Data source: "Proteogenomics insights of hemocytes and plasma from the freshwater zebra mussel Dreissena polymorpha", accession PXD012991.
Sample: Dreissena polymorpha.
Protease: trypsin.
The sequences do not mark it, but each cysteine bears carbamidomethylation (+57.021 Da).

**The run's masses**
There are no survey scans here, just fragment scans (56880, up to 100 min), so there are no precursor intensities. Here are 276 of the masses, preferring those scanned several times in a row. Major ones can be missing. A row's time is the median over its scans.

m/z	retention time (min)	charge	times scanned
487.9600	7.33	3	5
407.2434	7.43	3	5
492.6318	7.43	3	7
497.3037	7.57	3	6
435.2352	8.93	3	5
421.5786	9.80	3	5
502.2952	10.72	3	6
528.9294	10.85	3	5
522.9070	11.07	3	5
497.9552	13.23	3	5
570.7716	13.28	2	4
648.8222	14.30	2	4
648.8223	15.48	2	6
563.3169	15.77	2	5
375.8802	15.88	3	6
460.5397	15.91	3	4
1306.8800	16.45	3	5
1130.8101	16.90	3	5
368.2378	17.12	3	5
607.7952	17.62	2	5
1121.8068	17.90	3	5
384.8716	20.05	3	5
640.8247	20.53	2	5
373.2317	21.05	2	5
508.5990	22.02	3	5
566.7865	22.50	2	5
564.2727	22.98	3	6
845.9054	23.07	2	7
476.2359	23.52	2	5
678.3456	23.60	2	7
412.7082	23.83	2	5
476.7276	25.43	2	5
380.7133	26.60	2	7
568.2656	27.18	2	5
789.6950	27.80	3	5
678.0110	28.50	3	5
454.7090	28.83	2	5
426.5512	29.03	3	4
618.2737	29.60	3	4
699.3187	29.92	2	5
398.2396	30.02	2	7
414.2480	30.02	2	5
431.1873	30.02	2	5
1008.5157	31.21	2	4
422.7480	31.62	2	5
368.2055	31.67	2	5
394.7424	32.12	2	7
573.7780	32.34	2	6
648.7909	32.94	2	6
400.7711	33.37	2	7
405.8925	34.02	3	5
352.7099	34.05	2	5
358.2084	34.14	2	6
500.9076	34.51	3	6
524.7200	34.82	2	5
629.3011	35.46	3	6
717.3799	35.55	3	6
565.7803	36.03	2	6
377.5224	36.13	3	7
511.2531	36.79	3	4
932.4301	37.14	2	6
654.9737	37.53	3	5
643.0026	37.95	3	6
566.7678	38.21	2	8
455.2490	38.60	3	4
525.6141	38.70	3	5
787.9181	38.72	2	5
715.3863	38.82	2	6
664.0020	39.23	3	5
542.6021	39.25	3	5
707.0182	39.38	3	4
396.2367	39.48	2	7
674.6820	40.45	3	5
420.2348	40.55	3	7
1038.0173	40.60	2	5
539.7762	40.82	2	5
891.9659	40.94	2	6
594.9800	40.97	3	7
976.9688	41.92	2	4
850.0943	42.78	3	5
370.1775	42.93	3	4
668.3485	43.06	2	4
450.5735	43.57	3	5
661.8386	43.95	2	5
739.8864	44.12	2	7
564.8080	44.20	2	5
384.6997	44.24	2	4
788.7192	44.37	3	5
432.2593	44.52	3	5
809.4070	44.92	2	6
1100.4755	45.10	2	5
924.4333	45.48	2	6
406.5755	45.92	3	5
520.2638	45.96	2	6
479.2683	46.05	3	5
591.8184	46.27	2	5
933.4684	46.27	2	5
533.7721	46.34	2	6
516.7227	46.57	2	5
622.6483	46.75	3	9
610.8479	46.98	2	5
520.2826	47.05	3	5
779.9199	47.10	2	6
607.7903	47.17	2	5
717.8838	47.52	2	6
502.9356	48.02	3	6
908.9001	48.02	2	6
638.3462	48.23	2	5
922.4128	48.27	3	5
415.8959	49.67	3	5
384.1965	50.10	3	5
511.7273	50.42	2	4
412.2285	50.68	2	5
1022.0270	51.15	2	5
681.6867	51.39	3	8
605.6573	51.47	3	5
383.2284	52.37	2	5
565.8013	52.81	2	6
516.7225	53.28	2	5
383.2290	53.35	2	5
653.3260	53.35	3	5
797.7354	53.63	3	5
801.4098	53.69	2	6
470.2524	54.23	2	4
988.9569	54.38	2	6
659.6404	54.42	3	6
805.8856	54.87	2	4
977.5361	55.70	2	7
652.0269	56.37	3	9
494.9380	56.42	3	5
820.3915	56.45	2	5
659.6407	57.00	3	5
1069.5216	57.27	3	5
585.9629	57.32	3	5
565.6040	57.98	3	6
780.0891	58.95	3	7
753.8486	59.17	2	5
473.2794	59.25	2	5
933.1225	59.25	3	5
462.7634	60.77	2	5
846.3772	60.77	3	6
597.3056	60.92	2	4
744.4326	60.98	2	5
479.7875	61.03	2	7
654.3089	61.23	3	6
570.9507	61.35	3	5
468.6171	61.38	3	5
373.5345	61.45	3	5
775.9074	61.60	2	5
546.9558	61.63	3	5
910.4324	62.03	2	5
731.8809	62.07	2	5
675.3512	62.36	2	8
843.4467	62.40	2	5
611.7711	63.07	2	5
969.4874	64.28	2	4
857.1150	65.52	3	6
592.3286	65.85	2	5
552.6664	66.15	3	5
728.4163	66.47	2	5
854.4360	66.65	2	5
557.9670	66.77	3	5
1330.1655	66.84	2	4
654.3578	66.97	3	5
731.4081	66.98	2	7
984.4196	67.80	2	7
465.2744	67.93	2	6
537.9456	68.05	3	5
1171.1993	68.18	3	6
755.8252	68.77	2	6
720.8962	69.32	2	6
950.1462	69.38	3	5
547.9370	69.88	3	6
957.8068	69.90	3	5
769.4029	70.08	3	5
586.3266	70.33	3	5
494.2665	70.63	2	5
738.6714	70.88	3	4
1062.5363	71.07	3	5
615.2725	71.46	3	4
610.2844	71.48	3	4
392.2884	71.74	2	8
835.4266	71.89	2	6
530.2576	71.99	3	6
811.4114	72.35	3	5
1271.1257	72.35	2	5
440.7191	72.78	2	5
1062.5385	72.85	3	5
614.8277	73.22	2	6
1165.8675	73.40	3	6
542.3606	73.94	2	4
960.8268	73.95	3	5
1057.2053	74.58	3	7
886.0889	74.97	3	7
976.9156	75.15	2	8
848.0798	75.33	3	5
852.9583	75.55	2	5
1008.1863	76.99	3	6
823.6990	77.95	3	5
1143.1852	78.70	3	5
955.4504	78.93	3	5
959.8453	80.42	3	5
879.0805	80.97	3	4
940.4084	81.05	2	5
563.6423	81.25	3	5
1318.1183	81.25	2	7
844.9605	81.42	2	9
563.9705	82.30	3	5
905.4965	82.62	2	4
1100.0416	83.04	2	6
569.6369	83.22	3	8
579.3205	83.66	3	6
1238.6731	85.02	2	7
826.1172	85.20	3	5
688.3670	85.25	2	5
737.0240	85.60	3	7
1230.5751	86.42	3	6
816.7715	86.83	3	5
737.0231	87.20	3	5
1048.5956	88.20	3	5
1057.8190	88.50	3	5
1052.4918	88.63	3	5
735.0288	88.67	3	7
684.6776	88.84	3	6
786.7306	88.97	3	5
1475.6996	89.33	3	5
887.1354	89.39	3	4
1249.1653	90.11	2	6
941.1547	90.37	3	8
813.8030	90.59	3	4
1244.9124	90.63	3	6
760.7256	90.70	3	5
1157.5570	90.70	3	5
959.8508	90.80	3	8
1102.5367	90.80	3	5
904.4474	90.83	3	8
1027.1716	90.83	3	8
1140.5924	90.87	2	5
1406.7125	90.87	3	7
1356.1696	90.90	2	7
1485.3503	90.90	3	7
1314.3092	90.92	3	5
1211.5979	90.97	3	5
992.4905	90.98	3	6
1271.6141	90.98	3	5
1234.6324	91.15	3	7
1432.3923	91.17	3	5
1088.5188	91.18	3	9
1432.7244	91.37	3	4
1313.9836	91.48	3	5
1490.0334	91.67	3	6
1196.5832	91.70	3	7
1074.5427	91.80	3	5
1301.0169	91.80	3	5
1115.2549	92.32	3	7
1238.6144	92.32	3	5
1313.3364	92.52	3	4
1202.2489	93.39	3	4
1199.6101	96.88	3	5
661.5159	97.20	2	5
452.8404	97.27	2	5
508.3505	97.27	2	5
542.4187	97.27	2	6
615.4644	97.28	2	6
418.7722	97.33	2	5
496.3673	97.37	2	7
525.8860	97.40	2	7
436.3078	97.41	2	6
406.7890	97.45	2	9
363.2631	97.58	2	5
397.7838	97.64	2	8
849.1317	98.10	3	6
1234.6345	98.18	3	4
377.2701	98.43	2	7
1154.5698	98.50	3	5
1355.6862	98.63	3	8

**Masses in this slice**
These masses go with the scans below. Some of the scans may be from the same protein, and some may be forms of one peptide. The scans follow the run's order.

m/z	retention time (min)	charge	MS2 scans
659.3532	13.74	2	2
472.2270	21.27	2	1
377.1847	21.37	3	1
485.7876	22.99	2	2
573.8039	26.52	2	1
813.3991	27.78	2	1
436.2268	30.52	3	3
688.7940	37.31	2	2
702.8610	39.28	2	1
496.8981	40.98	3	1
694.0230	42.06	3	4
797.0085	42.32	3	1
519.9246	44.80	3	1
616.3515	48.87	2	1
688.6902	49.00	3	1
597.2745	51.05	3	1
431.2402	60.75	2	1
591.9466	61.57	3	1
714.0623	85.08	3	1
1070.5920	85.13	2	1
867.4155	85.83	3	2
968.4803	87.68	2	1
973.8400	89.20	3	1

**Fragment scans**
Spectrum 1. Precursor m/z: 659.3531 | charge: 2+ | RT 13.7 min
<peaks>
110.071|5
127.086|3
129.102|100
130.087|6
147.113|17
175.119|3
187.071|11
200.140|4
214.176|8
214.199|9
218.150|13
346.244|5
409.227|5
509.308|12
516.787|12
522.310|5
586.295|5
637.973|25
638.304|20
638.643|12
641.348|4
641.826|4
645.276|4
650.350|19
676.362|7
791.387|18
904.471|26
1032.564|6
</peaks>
Peak annotations: y1-H2O (129.102); y1-NH3 (130.087); y1 (147.113); b2 (187.071); y2-H2O (200.140); y2 (218.150); y3 (346.244); b5-H2O (509.308); y9^2+ (516.787); b11^2+ (586.295); precursor-H2O^2+ (650.350); y6 (676.362); y7 (791.387); y8 (904.471); y9 (1032.564)
Possible peptides:
#1 EGVKIDQSDKAK, probability 99%
Protein: Histidine kinase/HSP90-like ATPase domain-containing protein (DPMN_005153, A0A9D4MS56)

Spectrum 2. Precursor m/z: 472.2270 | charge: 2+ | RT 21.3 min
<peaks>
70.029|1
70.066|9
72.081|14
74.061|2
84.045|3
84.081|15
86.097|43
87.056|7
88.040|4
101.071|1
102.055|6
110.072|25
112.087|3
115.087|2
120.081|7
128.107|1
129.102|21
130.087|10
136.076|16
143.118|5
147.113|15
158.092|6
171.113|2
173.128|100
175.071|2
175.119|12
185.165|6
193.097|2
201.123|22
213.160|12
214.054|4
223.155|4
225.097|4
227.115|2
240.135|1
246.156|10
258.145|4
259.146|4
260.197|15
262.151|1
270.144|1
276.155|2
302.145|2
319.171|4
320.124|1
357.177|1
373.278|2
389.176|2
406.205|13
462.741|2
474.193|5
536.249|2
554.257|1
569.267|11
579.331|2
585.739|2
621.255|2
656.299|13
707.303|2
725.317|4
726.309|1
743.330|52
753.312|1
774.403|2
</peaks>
Peak annotations: imm L/I (86.097); imm R-NH3 (112.087); imm Y (136.076); y1-NH3 (158.092); a2 (173.128); internal SS (175.071); y1 (175.119); b2 (201.123); y2 (262.151); b3-H2O (270.144); y3-NH3 (302.145); y3 (319.171); b4-H2O (357.177); y4-NH3 (389.176); y4 (406.205); y5 (569.267); y6 (656.299); y7-H2O (725.317); y7-NH3 (726.309); y7 (743.330)
Possible peptides:
#1 SLSSYSGSR, probability 99%
Protein: Leucine-rich repeat flightless-interacting protein 2 (DPMN_149538, A0A9D4FG58)

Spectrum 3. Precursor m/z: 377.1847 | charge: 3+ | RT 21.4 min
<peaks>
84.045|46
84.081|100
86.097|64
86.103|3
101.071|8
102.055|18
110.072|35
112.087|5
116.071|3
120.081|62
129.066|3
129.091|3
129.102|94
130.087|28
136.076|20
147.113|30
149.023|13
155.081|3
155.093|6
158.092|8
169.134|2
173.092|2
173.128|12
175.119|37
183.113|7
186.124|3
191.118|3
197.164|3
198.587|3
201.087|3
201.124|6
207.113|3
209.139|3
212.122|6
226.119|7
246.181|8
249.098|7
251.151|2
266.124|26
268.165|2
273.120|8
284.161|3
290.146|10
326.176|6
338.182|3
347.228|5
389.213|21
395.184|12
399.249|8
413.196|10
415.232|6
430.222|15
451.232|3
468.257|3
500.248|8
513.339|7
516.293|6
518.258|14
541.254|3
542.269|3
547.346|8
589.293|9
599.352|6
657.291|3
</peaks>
Peak annotations: imm E-H2O (84.045); imm Q (101.071); imm E (102.055); imm H (110.072); imm R-NH3 (112.087); imm F (120.081); y1-NH3 (158.092); y1 (175.119); b3-NH3^2+ (198.587); b2-NH3 (249.098); b2 (266.124); y2-NH3 (273.120); y2 (290.146); y3 (389.213); b3-H2O (395.184); b3 (413.196); y4-H2O (500.248); y4 (518.258); b4 (541.254); y5 (589.293)
Possible peptides:
#1 HQFQAEVDR, probability 99%
Protein: Histidine kinase/HSP90-like ATPase domain-containing protein (DPMN_005153, A0A9D4MS56)

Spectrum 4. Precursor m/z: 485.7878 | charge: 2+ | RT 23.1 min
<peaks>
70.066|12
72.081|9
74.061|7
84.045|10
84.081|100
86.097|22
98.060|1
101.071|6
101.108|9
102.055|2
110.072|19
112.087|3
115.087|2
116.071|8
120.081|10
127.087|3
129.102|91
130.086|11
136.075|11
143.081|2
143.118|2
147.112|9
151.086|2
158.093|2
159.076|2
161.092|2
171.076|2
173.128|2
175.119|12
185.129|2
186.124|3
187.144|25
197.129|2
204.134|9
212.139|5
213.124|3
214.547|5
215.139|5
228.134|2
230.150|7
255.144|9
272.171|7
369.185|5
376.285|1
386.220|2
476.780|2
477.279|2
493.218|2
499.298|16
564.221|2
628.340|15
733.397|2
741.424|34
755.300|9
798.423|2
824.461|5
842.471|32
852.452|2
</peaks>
Peak annotations: imm P (70.066); imm T (74.061); imm E-H2O (84.045); imm K-NH3 (84.081); imm L/I (86.097); a1 (101.108); imm E (102.055); imm R-NH3 (112.087); y1-NH3 (158.093); y1 (175.119); b2-H2O (212.139); b2-NH3 (213.124); b2 (230.150); y2-NH3 (255.144); y2 (272.171); y3-NH3 (369.185); precursor-H2O^2+ (476.780); precursor-NH3^2+ (477.279); y4 (499.298); y5 (628.340); y6 (741.424); y7-H2O (824.461); y7 (842.471)
Possible peptides:
#1 KTLEINPR, probability 99%
Protein: Histidine kinase/HSP90-like ATPase domain-containing protein (DPMN_005153, A0A9D4MS56)

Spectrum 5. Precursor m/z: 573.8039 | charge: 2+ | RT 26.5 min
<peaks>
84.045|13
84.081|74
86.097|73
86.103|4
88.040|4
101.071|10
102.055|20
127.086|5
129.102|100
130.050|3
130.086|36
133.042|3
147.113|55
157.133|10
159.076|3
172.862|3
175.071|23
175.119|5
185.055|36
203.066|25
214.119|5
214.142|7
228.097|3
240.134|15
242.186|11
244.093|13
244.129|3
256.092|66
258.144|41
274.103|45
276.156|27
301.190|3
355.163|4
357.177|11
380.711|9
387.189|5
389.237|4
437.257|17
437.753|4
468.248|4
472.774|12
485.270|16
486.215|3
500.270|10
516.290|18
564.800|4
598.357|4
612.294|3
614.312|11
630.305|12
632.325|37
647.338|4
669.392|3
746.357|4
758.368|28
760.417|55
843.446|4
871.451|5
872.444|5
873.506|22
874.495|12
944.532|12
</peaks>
Peak annotations: imm E-H2O (84.045); imm K-NH3 (84.081); imm L/I (86.097); a1 (88.040); imm Q (101.071); imm E (102.055); y1-H2O (129.102); y1-NH3 (130.086); y1 (147.113); internal SA (159.076); a2 (175.071); b2-H2O (185.055); b2 (203.066); internal LK (242.186); internal DQ (244.093); internal KD (244.129); b3-H2O (256.092); b5^2+ (258.144); b3 (274.103); y2 (276.156); internal DQI (357.177); y6^2+ (380.711); b4 (387.189); y3 (389.237); y7^2+ (437.257); y8^2+ (472.774); internal LKDQ (485.270); internal DQIE (486.215); y4-NH3 (500.270); y9^2+ (516.290); precursor-H2O^2+ (564.800); b6-H2O (612.294); y5-H2O (614.312); b6 (630.305); y5 (632.325); b7 (758.368); y6 (760.417); b8 (871.451); y7 (873.506); y8 (944.532)
Possible peptides:
#1 DSALKDQIEK, probability 99%
Protein: Histidine kinase/HSP90-like ATPase domain-containing protein (DPMN_005153, A0A9D4MS56)

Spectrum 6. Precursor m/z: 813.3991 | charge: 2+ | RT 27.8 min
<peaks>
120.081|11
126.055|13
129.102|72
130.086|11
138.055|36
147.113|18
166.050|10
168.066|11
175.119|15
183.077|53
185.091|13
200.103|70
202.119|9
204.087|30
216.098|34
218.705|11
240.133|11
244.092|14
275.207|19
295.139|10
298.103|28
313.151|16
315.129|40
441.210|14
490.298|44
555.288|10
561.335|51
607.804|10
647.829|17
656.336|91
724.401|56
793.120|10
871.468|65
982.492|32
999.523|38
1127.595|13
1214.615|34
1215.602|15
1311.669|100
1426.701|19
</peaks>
Peak annotations: imm F (120.081); y1-H2O (129.102); y1-NH3 (130.086); y1 (147.113); b2-NH3 (183.077); internal PS (185.091); b2 (200.103); internal SQ (216.098); internal QD (244.092); y2 (275.207); internal PSQ-H2O (295.139); b3-NH3 (298.103); internal PSQ (313.151); b3 (315.129); internal PSQQ (441.210); y4 (490.298); y9-H2O^2+ (555.288); y5 (561.335); y10^2+ (607.804); y11-NH3^2+ (647.829); y11^2+ (656.336); y6 (724.401); y7 (871.468); y8-NH3 (982.492); y8 (999.523); y9 (1127.595); y10 (1214.615); y11 (1311.669); y12 (1426.701)
Possible peptides:
#1 AQDPSQQFYASQKK, probability 99%
Protein: Histidine kinase/HSP90-like ATPase domain-containing protein (DPMN_005153, A0A9D4MS56)

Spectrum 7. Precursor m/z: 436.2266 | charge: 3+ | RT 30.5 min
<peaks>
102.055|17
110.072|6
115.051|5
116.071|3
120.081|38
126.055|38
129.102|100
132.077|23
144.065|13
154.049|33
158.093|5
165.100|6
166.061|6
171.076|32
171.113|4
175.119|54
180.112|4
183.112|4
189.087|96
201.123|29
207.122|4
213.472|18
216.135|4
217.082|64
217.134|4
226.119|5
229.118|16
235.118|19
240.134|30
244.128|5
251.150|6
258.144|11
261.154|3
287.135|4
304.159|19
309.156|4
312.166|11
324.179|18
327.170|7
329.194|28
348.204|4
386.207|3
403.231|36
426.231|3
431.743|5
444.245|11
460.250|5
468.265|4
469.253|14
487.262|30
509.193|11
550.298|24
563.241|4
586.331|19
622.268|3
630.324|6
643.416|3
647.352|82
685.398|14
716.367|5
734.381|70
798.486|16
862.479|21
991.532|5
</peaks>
Peak annotations: imm E (102.055); imm F (120.081); y1-NH3 (158.093); y1 (175.119); a2 (189.087); internal EV-CO (201.123); internal KS (216.135); b2 (217.082); internal EV (229.118); internal EK-H2O (240.134); internal EK (258.144); y2-NH3 (287.135); y2 (304.159); y5^2+ (324.179); y3-NH3 (386.207); y3 (403.231); y7^2+ (431.743); internal VEKS (444.245); y8-H2O^2+ (487.262); y4 (550.298); y5-NH3 (630.324); y5 (647.352); y6-H2O (716.367); y6 (734.381); y7 (862.479)
Possible peptides:
#1 SEVEKSPFVER, probability 99%
Protein: Histidine kinase/HSP90-like ATPase domain-containing protein (DPMN_005153, A0A9D4MS56)
Likely interfering peptide: NCPHIVVGTPGR [z=3] - y3 (329.194); b4 (509.193); y6 (586.331); y7 (685.398); y8 (798.486)

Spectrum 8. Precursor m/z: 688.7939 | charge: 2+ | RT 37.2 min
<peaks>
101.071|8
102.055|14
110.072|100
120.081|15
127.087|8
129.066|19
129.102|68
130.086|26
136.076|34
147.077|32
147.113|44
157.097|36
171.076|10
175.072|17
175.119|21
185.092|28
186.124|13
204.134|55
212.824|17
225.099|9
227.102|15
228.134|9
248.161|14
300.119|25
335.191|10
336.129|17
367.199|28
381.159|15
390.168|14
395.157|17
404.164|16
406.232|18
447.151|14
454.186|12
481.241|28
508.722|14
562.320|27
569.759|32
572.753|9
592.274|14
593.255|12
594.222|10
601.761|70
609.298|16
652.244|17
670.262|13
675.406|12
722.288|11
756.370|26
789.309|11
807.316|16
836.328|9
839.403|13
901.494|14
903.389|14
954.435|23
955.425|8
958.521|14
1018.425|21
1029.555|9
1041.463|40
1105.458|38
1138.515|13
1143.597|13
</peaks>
Peak annotations: imm Q (101.071); imm F (120.081); y1-H2O (129.102); y1-NH3 (130.086); imm Y (136.076); a2 (147.077); y1 (147.113); b2 (175.072); y2-H2O (186.124); y2 (204.134); internal PSD (300.119); y3 (367.199); y4 (481.241); y10-CH4SO^2+ (569.759); y5-NH3 (592.274); y10-NH3^2+ (593.255); internal PSDM[+15.9949]F (594.222); y10^2+ (601.761); y5 (609.298); y6 (756.370); y7-CH4SO (839.403); y8-CH4SO (954.435); y8 (1018.425); y9-CH4SO (1041.463); y9 (1105.458); y10-CH4SO (1138.515)
Possible peptides:
#1 SSPSDM[+15.9949]FQNYGK, probability 99%
Protein: Histidine kinase/HSP90-like ATPase domain-containing protein (DPMN_005153, A0A9D4MS56)

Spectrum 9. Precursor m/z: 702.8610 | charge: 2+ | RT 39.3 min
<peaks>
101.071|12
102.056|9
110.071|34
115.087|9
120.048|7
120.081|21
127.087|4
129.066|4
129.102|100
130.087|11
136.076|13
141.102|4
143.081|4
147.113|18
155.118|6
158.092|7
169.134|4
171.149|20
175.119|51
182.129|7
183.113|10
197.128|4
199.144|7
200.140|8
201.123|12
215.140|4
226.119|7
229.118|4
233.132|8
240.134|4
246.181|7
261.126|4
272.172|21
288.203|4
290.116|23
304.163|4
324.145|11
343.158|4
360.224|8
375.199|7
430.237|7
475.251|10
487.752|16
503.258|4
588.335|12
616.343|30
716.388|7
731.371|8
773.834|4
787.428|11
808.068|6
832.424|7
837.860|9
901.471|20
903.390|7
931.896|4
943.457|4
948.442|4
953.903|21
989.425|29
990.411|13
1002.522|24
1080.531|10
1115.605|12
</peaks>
Peak annotations: imm Q (101.071); a2 (115.087); y1-H2O (129.102); y1-NH3 (130.087); b2 (143.081); y1 (147.113); b3-CH4SO (226.119); y2 (246.181); b3 (290.116); internal LDN (343.158); y3 (360.224); y4 (475.251); y5 (588.335); y6 (716.388); y7 (787.428); y8 (901.471); y9 (1002.522); y10 (1115.605)
Possible peptides:
#1 AAM[+15.9949]LTNAQLDNVK, probability 99%
Protein: Leucine-rich repeat flightless-interacting protein 2 (DPMN_149538, A0A9D4FG58)

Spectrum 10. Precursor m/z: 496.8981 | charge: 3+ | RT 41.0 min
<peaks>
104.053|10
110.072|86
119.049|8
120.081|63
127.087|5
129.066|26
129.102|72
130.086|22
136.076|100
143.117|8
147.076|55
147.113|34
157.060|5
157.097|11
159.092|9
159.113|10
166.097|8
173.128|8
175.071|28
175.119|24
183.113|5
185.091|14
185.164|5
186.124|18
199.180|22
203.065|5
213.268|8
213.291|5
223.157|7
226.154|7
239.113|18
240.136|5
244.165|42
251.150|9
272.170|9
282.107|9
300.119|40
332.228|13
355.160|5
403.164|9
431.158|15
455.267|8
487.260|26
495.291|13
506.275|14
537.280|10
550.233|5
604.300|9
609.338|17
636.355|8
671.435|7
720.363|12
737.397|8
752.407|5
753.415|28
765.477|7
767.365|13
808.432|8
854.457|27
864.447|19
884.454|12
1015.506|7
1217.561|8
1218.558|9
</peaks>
Relative to scan 8, this peptide measures about 112.10 Da heavier. Shared peaks include that scan's b2 and y1. Moved by the same mass: that scan's y9 to 1217.561 (y10 here).
Peak annotations: imm M (104.053); imm F (120.081); y1-H2O (129.102); y1-NH3 (130.086); imm Y (136.076); a2 (147.076); y1 (147.113); b2-H2O (157.060); b2 (175.071); internal PSD-H2O (282.107); internal PSD (300.119); y3 (332.228); internal PSDM (431.158); y4 (495.291); y5 (609.338); y6-NH3 (720.363); y6 (737.397); y7 (884.454); y8 (1015.506); y10 (1217.561); y10 M+1 (1218.558)
Possible peptides:
#1 SSPSDMFQNYGKK, probability 99%
Protein: Histidine kinase/HSP90-like ATPase domain-containing protein (DPMN_005153, A0A9D4MS56)

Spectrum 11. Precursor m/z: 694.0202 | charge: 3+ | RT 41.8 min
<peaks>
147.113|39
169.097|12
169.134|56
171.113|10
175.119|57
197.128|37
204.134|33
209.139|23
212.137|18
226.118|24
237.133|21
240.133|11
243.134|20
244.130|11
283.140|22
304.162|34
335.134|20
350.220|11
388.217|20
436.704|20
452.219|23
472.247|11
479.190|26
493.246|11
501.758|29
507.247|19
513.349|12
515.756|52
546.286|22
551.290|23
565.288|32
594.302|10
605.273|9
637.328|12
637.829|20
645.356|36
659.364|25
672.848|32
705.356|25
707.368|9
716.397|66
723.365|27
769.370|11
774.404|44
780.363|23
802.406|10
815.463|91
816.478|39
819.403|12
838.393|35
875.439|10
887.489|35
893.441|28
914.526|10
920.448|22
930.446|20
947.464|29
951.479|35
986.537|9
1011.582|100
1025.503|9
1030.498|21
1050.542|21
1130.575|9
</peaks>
Peak annotations: y1 (147.113); y4-CH4SO (388.217); y4 (452.219); b9-NH3^2+ (507.247); b9^2+ (515.756); b10^2+ (565.288); y11^2+ (594.302); y7-CH4SO (659.364); y7-H2O (705.356); y7 (723.365); b7 (780.363); y8 (838.393); b8-H2O (875.439); b8 (893.441); y9 (951.479); b9 (1030.498); y10 (1050.542)
Possible peptides:
#1 ADKDNHVLHVIDTGIGM[+15.9949]TK, probability 90%
Protein: Histidine kinase/HSP90-like ATPase domain-containing protein (DPMN_005153, A0A9D4MS56)

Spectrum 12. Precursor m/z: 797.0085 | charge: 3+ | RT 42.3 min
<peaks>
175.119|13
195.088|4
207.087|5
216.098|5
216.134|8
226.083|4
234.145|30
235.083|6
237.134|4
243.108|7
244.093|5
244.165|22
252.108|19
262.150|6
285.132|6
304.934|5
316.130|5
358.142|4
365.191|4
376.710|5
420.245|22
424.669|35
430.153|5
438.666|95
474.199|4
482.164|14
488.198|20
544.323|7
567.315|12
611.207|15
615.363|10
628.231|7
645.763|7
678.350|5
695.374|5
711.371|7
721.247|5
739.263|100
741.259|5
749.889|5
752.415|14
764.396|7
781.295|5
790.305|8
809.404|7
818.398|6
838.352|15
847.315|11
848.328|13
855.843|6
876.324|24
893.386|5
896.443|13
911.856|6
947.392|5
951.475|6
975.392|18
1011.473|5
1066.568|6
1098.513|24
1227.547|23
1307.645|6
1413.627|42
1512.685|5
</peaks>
Peak annotations: y2-H2O (216.134); y2 (234.145); b2-NH3 (235.083); internal HV (237.134); internal NQ (243.108); b2 (252.108); internal WE (316.130); internal QHV (365.191); y4 (420.245); b7-NH3^2+ (430.153); b7^2+ (438.666); b4 (482.164); b8^2+ (488.198); y5 (567.315); b5 (611.207); b10^2+ (645.763); y6-NH3 (678.350); y6 (695.374); b6-H2O (721.247); b6 (739.263); b13-H2O^2+ (781.295); b13^2+ (790.305); y7 (809.404); b14^2+ (847.315); a7 (848.328); b7 (876.324); y8 (896.443); a8 (947.392); b8 (975.392); y9 (1011.473); y10 (1098.513); y11 (1227.547); y12 (1413.627); y13 (1512.685)
Possible peptides:
#1 HNDDEQHVWESDSNQFSVSK via the M+1 peak, probability 99%
Protein: Histidine kinase/HSP90-like ATPase domain-containing protein (DPMN_005153, A0A9D4MS56)

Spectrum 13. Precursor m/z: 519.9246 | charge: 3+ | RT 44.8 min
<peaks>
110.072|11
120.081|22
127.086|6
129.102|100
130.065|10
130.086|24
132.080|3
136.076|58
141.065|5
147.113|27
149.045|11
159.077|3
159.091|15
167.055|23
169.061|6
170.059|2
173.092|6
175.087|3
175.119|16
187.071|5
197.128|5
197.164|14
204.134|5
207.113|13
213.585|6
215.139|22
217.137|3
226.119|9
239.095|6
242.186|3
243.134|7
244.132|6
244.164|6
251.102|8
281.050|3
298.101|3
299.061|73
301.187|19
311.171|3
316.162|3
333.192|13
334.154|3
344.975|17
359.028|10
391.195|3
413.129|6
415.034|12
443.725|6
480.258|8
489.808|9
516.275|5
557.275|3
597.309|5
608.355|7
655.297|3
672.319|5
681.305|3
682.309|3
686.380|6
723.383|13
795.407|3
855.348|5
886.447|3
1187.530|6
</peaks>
Peak annotations: imm F (120.081); y1-H2O (129.102); y1-NH3 (130.086); imm Y (136.076); y1 (147.113); imm W (159.091); b2 (242.186); y2-NH3 (316.162); y2 (333.192); internal DKF (391.195); y6^2+ (443.725); y3 (480.258); y4 (608.355); b6-NH3 (655.297); b6 (672.319); y5 (723.383); y6 (886.447); y9 (1187.530)
Possible peptides:
#1 KIEGEDYDKFWK, probability 99%
Protein: Histidine kinase/HSP90-like ATPase domain-containing protein (DPMN_005153, A0A9D4MS56)

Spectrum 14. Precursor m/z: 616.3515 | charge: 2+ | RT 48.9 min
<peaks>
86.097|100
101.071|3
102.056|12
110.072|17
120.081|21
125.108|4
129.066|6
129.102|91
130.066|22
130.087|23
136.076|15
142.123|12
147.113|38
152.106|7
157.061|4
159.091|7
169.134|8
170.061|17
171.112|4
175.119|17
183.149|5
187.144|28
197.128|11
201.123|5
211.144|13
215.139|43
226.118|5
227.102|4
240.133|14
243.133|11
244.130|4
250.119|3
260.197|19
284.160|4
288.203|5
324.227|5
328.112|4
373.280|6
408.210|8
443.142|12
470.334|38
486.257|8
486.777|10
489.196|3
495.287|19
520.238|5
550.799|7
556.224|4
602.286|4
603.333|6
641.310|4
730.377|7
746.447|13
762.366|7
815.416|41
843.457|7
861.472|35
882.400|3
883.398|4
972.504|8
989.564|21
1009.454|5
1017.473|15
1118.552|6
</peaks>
Peak annotations: imm L/I (86.097); imm E (102.056); imm F (120.081); y1-H2O (129.102); y1-NH3 (130.087); y1 (147.113); internal PL-CO (183.149); internal PL (211.144); a2 (215.139); internal EP (227.102); b2 (243.133); internal KD (244.130); y2 (260.197); internal PLI (324.227); y3 (373.280); y4 (470.334); b4 (486.257); y8-NH3^2+ (486.777); internal DFEP (489.196); y8^2+ (495.287); internal EKDF (520.238); y9-H2O^2+ (550.799); y6 (746.447); b6 (762.366); y7-H2O (843.457); y7 (861.472); b8 (972.504); y8 (989.564)
Possible peptides:
#1 LEKDFEPLIK, probability 99%
Protein: Histidine kinase/HSP90-like ATPase domain-containing protein (DPMN_005153, A0A9D4MS56)

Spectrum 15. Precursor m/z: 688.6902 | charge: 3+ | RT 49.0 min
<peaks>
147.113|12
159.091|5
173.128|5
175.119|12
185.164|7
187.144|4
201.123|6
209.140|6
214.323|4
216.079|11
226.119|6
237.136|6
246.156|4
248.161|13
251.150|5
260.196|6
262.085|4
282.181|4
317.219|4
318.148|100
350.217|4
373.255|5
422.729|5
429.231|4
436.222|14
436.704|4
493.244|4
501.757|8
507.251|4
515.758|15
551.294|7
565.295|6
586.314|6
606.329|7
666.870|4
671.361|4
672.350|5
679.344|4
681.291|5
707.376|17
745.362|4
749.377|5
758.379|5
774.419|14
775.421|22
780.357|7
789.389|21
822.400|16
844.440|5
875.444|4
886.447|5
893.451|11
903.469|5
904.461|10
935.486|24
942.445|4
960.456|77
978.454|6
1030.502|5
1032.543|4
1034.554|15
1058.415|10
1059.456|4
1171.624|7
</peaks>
Compared with scan 11, this peptide measures about 15.99 Da lighter. The peaks in common include that scan's b7, b8, b9, b9^2+, b10^2+ and y1. Moved by the same mass: that scan's y4 to 436.222, y7 to 707.376, y8 to 822.400, y9 to 935.486, y10 to 1034.554.
Peak annotations: y1 (147.113); y2 (248.161); internal HVL (350.217); internal VIDT (429.231); y4 (436.222); b9-NH3^2+ (507.251); b9^2+ (515.758); b10^2+ (565.295); y11^2+ (586.314); y6 (606.329); b12^2+ (679.344); b6 (681.291); y7 (707.376); b14-H2O^2+ (749.377); b14^2+ (758.379); b7 (780.357); y8 (822.400); y16^2+ (875.444); b8 (893.451); y9 (935.486); b9 (1030.502); y10 (1034.554); y11 (1171.624)
Possible peptides:
#1 ADKDNHVLHVIDTGIGMTK, probability 99%
Protein: Histidine kinase/HSP90-like ATPase domain-containing protein (DPMN_005153, A0A9D4MS56)

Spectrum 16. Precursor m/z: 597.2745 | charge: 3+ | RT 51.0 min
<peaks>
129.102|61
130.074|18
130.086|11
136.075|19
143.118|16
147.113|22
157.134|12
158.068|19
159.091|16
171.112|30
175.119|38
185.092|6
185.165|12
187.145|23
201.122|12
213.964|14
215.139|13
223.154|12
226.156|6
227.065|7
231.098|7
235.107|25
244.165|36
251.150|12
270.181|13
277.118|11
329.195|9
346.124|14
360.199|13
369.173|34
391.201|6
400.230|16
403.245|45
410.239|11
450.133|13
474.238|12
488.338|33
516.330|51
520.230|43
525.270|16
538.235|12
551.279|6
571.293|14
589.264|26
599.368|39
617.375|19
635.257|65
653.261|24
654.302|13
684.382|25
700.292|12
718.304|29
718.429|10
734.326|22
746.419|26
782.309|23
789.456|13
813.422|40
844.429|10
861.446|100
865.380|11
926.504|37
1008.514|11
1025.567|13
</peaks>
Peak annotations: y1-H2O (129.102); y1-NH3 (130.086); y1 (147.113); y2-H2O (226.156); y2 (244.165); internal TED (346.124); y3 (391.201); b3 (403.245); y4-CH4SO (474.238); a4 (488.338); b4 (516.330); y4 (538.235); y5-CH4SO (589.264); b5-H2O (599.368); b5 (617.375); y5-H2O (635.257); y5 (653.261); y6-CH4SO (718.304); a6 (718.429); b6 (746.419); y6 (782.309); b7 (861.446); y7-CH4SO (865.380); b8 (1008.514)
Possible peptides:
#1 RVFITEDFEDM[+15.9949]M[+15.9949]PK, probability 99%
Protein: Histidine kinase/HSP90-like ATPase domain-containing protein (DPMN_005153, A0A9D4MS56)

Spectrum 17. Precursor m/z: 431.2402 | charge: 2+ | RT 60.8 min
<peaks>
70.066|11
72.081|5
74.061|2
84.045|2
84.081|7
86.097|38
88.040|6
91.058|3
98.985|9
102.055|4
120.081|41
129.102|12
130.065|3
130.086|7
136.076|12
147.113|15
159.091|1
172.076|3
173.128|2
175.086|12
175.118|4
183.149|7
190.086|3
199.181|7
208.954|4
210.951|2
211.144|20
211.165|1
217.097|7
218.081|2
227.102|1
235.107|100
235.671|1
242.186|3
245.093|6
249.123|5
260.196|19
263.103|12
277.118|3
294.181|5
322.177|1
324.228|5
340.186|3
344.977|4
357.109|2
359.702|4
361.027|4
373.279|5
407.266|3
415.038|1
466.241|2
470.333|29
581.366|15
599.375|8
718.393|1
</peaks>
Relative to scan 14, this peptide measures about 370.22 Da lighter. Recurring here: scan 14's y1, y2, y3 and y4.
Peak annotations: imm P (70.066); imm E-H2O (84.045); imm K-NH3 (84.081); imm L/I (86.097); a1 (88.040); imm E (102.055); imm F (120.081); y1-H2O (129.102); y1-NH3 (130.086); y1 (147.113); internal PL-CO (183.149); internal PL (211.144); internal EP (227.102); a2 (235.107); y4^2+ (235.671); y2-H2O (242.186); b2-H2O (245.093); internal FE-CO (249.123); y2 (260.196); b2 (263.103); internal FE (277.118); internal EPL-H2O (322.177); internal PLI (324.228); internal EPL (340.186); y3 (373.279); y4 (470.333); y5-H2O (581.366); y5 (599.375)
Possible peptides:
#1 DFEPLIK, probability 99%
Protein: Histidine kinase/HSP90-like ATPase domain-containing protein (DPMN_005153, A0A9D4MS56)

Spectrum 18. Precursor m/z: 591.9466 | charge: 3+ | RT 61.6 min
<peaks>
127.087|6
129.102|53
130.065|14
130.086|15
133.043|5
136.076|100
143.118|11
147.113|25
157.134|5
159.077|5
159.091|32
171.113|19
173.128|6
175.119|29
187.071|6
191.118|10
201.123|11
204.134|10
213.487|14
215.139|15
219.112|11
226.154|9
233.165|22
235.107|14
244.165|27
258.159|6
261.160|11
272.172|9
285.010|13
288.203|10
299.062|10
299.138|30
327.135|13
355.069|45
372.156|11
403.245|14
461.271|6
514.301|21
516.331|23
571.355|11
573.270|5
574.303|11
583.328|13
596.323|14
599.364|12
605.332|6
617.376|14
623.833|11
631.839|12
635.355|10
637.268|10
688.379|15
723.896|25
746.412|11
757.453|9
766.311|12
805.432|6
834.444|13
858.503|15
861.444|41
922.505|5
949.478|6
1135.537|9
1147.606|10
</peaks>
Relative to scan 16, this peptide measures about 15.98 Da lighter. The peaks in common include that scan's b3, b4, b5, b6, b7, y1 and y2. Shifted by that mass: scan 16's y5 to 637.268, y6 to 766.311.
Peak annotations: y1-H2O (129.102); y1-NH3 (130.086); y1 (147.113); y2-H2O (226.154); y2 (244.165); b3 (403.245); b4 (516.331); y5-CH4SO (573.270); b5-H2O (599.364); b5 (617.376); y5 (637.268); b6 (746.412); y6 (766.311); b7 (861.444)
Possible peptides:
#1 RVFITEDFEDM[+15.9949]MPK, probability 55%
#2 RVFITEDFEDMM[+15.9949]PK, probability 40%
The site of the modification is ambiguous.
Protein: Histidine kinase/HSP90-like ATPase domain-containing protein (DPMN_005153, A0A9D4MS56)

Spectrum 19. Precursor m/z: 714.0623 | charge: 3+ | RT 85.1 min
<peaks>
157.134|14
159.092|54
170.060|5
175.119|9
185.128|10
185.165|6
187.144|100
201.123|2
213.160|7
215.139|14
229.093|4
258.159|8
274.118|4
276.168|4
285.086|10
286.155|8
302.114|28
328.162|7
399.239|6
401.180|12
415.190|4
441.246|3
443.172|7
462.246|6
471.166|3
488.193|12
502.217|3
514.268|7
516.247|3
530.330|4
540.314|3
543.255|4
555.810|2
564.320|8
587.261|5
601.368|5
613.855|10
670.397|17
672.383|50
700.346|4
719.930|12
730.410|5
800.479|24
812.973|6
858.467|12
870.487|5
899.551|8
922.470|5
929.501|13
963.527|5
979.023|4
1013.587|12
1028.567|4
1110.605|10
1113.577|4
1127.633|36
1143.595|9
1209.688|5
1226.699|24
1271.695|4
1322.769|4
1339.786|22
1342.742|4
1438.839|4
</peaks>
Peak annotations: imm W (159.092); y1 (175.119); internal VL-CO (185.165); a2 (187.144); internal VL (213.160); b2 (215.139); internal NN (229.093); y2-H2O (258.159); internal WD-CO (274.118); y2 (276.168); internal WV (286.155); internal WD (302.114); internal VNN (328.162); internal WVL (399.239); internal DWV (401.180); internal LVNN (441.246); y3 (462.246); internal WDW (488.193); internal DWVL (514.268); b4 (516.247); y9-NH3^2+ (555.810); y9^2+ (564.320); internal WDWV (587.261); y10^2+ (613.855); y11^2+ (670.397); y5 (672.383); y12^2+ (719.930); y6 (800.479); y13^2+ (812.973); y14^2+ (870.487); y7 (899.551); y15^2+ (963.527); y8 (1013.587); y9-NH3 (1110.605); y9 (1127.633); y10 (1226.699); y11-NH3 (1322.769); y11 (1339.786)
Possible peptides:
#1 TIWDWVLVNNVKPIWTR, probability 99%
Protein: Histidine kinase/HSP90-like ATPase domain-containing protein (DPMN_005153, A0A9D4MS56)
Likely interfering peptide: AIISADDLAKDVAGAEALLER [z=3] - b2 (185.128); y4 (530.330); y5 (601.368); y6 (730.410); y8 (858.467); y9 (929.501); b11 (1113.577); y11 (1143.595); y12 (1271.695); y13 (1342.742)

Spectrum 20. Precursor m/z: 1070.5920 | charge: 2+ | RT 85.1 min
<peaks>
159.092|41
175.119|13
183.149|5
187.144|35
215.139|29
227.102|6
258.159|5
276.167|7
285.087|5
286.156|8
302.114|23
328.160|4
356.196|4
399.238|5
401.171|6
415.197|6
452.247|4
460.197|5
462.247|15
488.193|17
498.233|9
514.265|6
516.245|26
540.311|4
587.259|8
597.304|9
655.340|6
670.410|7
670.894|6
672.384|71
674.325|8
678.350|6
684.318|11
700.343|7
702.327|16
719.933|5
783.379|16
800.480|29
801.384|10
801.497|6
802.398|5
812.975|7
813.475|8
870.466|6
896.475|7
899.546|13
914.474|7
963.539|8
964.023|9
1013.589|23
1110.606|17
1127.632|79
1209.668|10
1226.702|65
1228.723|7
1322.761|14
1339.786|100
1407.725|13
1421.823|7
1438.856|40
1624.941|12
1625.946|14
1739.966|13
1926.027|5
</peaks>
The same neutral mass as scan 19, in a different charge state and at about the same time. The peaks in common include that scan's y6, y7, y8, y9, y10, y11, y12^2+ and y13^2+.
Peak annotations: imm W (159.092); y1 (175.119); a2 (187.144); b2 (215.139); y2-H2O (258.159); y2 (276.167); internal WV (286.156); internal WD (302.114); internal VNN (328.160); internal WVL (399.238); internal IWD (415.197); y3 (462.247); internal WDW (488.193); b4-H2O (498.233); internal DWVL (514.265); b4 (516.245); internal WDWV (587.259); y5 (672.384); b5-H2O (684.318); b5 (702.327); y12^2+ (719.933); b6-H2O (783.379); y6 (800.480); y13^2+ (812.975); y13^2+ M+1 (813.475); b7-H2O (896.475); y7 (899.546); b7 (914.474); y8 (1013.589); y9-NH3 (1110.606); y9 (1127.632); y10-NH3 (1209.668); y10 (1226.702); y11-NH3 (1322.761); y11 (1339.786); y12-NH3 (1421.823); y12 (1438.856); y13 (1624.941); y13 M+1 (1625.946); y14 (1739.966); y15 (1926.027)
Possible peptides:
#1 TIWDWVLVNNVKPIWTR, probability 99%
Protein: Histidine kinase/HSP90-like ATPase domain-containing protein (DPMN_005153, A0A9D4MS56)

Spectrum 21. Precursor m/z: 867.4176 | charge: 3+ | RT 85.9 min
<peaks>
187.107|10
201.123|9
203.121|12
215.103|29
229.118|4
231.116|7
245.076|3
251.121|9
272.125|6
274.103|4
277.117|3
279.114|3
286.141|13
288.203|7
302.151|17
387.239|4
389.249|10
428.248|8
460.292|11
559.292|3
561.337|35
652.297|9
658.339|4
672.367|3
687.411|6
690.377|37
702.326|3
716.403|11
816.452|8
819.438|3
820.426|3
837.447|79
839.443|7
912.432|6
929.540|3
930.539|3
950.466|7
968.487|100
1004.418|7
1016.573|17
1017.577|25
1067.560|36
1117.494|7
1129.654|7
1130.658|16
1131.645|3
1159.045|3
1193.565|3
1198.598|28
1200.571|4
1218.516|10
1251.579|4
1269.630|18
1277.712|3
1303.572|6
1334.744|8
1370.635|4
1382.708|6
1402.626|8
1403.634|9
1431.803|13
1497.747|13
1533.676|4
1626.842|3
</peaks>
Peak annotations: a2 (187.107); internal DL-CO (201.123); internal MV-CO (203.121); b2 (215.103); internal DL (229.118); internal MV (231.116); internal ED (245.076); internal MF-CO (251.121); internal DAS (274.103); internal FE (277.117); internal MF (279.114); b3 (286.141); y2 (288.203); y3 (389.249); internal AKDL (428.248); y4 (460.292); y5 (561.337); y6-H2O (672.367); y6 (690.377); y7-H2O (819.438); y7-NH3 (820.426); y7 (837.447); y8-H2O (950.466); y8 (968.487); y9 (1067.560); y22^2+ (1193.565); y10 (1198.598); b12 (1218.516); y11 (1269.630); y12 (1382.708); b14 (1402.626); b14 M+1 (1403.634); y13 (1497.747); b15 (1533.676)
Possible peptides:
#1 VDASGEDETAKDLAMVMFETATLR, probability 90%
Protein: Histidine kinase/HSP90-like ATPase domain-containing protein (DPMN_005153, A0A9D4MS56)
Likely interfering peptide: LGMPGFLSLEAQSLLR [z=2] - b3 (302.151); y6 (687.411); y7 (816.452); y8 (929.540); y9 (1016.573); y10 (1129.654)

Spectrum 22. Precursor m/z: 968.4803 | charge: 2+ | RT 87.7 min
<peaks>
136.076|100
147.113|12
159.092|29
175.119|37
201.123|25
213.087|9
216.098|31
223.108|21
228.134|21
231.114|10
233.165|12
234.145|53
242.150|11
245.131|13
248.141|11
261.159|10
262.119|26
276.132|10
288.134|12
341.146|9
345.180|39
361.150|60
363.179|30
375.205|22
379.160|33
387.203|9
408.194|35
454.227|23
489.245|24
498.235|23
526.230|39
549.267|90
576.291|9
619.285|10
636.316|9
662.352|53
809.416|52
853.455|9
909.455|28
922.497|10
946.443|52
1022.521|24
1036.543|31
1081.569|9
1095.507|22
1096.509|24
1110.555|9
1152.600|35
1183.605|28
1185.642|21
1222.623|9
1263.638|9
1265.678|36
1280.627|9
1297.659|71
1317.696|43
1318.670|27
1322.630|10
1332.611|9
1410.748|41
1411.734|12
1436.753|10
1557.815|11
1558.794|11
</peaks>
Peak annotations: imm Y (136.076); y1 (147.113); imm W (159.092); internal SQ (216.098); a2 (223.108); internal IN (228.134); internal FI-CO (233.165); y2 (234.145); internal QF-CO (248.141); internal FI (261.159); internal NF (262.119); internal QF (276.132); y3-H2O (345.180); b3-H2O (361.150); internal FIN (375.205); b3 (379.160); internal INFN (489.245); a4 (498.235); b4 (526.230); y4 (549.267); y5 (662.352); y6 (809.416); y7 (922.497); y8 (1036.543); y9 (1183.605); y10-NH3 (1280.627); y10 (1297.659); y11 (1410.748); y12 (1557.815)
Possible peptides:
#1 YSQFINFNIFLWESK, probability 90%
Protein: Histidine kinase/HSP90-like ATPase domain-containing protein (DPMN_005153, A0A9D4MS56)

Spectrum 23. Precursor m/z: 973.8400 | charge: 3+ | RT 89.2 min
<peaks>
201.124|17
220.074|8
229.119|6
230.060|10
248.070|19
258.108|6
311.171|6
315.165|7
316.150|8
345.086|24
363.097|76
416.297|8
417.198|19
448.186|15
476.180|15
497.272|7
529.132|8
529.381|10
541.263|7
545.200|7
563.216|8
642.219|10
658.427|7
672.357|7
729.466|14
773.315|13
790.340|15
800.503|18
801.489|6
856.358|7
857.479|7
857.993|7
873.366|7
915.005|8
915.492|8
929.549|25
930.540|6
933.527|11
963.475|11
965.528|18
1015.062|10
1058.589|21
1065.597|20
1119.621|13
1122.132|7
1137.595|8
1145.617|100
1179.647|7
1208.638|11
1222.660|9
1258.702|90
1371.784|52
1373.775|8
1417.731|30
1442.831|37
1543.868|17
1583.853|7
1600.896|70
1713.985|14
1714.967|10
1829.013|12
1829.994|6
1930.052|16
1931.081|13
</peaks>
Peak annotations: internal LS (201.124); a2 (220.074); internal DL (229.119); b2-H2O (230.060); b2 (248.070); internal LSN (315.165); internal SDL (316.150); b3-H2O (345.086); b3 (363.097); y3 (416.297); internal TVTD (417.198); a4 (448.186); b4 (476.180); y4 (529.381); b5-H2O (545.200); b5 (563.216); y5 (658.427); y6 (729.466); b7-NH3 (773.315); b7 (790.340); y7 (800.503); y16^2+ (857.479); b8-H2O (873.366); y17^2+ (915.005); y8 (929.549); y18^2+ (965.528); y19^2+ (1015.062); y9 (1058.589); y20^2+ (1065.597); y21^2+ (1122.132); y10 (1145.617); y23^2+ (1222.660); y11 (1258.702); y12 (1371.784); y13 (1442.831); y14 (1543.868); y15-NH3 (1583.853); y15 (1600.896); y16 (1713.985); y17 (1829.013); y18 (1930.052)
Possible peptides:
#1 CSDLSNLTVTDIGTAIISEEAAELLKR, probability 99%
Protein: Leucine-rich repeat flightless-interacting protein 2 (DPMN_149538, A0A9D4FG58)

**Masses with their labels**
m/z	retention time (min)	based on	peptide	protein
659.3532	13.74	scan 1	EGVKIDQSDKAK	Histidine kinase/HSP90-like ATPase domain-containing protein (A0A9D4MS56)
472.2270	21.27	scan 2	SLSSYSGSR	Leucine-rich repeat flightless-interacting protein 2 (A0A9D4FG58)
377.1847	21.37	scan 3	HQFQAEVDR	Histidine kinase/HSP90-like ATPase domain-containing protein (A0A9D4MS56)
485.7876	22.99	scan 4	KTLEINPR	Histidine kinase/HSP90-like ATPase domain-containing protein (A0A9D4MS56)
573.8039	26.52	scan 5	DSALKDQIEK	Histidine kinase/HSP90-like ATPase domain-containing protein (A0A9D4MS56)
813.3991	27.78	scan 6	AQDPSQQFYASQKK	Histidine kinase/HSP90-like ATPase domain-containing protein (A0A9D4MS56)
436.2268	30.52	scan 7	SEVEKSPFVER	Histidine kinase/HSP90-like ATPase domain-containing protein (A0A9D4MS56)
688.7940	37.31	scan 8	SSPSDM[+15.9949]FQNYGK	Histidine kinase/HSP90-like ATPase domain-containing protein (A0A9D4MS56)
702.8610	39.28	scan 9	AAM[+15.9949]LTNAQLDNVK	Leucine-rich repeat flightless-interacting protein 2 (A0A9D4FG58)
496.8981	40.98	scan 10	SSPSDMFQNYGKK	Histidine kinase/HSP90-like ATPase domain-containing protein (A0A9D4MS56)
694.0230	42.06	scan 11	ADKDNHVLHVIDTGIGM[+15.9949]TK	Histidine kinase/HSP90-like ATPase domain-containing protein (A0A9D4MS56)
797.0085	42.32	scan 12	HNDDEQHVWESDSNQFSVSK via the M+1 peak	Histidine kinase/HSP90-like ATPase domain-containing protein (A0A9D4MS56)
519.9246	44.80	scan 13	KIEGEDYDKFWK	Histidine kinase/HSP90-like ATPase domain-containing protein (A0A9D4MS56)
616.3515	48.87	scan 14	LEKDFEPLIK	Histidine kinase/HSP90-like ATPase domain-containing protein (A0A9D4MS56)
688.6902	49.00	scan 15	ADKDNHVLHVIDTGIGMTK	Histidine kinase/HSP90-like ATPase domain-containing protein (A0A9D4MS56)
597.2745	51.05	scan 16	RVFITEDFEDM[+15.9949]M[+15.9949]PK	Histidine kinase/HSP90-like ATPase domain-containing protein (A0A9D4MS56)
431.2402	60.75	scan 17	DFEPLIK	Histidine kinase/HSP90-like ATPase domain-containing protein (A0A9D4MS56)
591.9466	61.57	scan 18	RVFITEDFEDM[+15.9949]MPK (site uncertain)	Histidine kinase/HSP90-like ATPase domain-containing protein (A0A9D4MS56)
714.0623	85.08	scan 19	TIWDWVLVNNVKPIWTR	Histidine kinase/HSP90-like ATPase domain-containing protein (A0A9D4MS56)
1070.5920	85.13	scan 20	TIWDWVLVNNVKPIWTR	Histidine kinase/HSP90-like ATPase domain-containing protein (A0A9D4MS56)
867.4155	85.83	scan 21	VDASGEDETAKDLAMVMFETATLR	Histidine kinase/HSP90-like ATPase domain-containing protein (A0A9D4MS56)
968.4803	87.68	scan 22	YSQFINFNIFLWESK	Histidine kinase/HSP90-like ATPase domain-containing protein (A0A9D4MS56)
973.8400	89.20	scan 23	CSDLSNLTVTDIGTAIISEEAAELLKR	Leucine-rich repeat flightless-interacting protein 2 (A0A9D4FG58)

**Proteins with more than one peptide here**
- Scans 1, 3, 4, 5, 6, 7, 8, 10, 11, 12, 13, 14, 15, 16, 17, 18, 19, 20, 21 and 22: 17 peptides of Histidine kinase/HSP90-like ATPase domain-containing protein (DPMN_005153, A0A9D4MS56). These scans cover residues 76-84, 138-156, 214-233, 270-284, 331-347, 394-406, 416-429, 475-486, 547-557, 594-605, 611-620, 624-633, 670-690 and 701-724 of its 798 residues.
- Scans 2, 9 and 23: 3 peptides of Leucine-rich repeat flightless-interacting protein 2 (DPMN_149538, A0A9D4FG58). These scans cover residues 46-54, 93-105 and 188-214 of its 373 residues.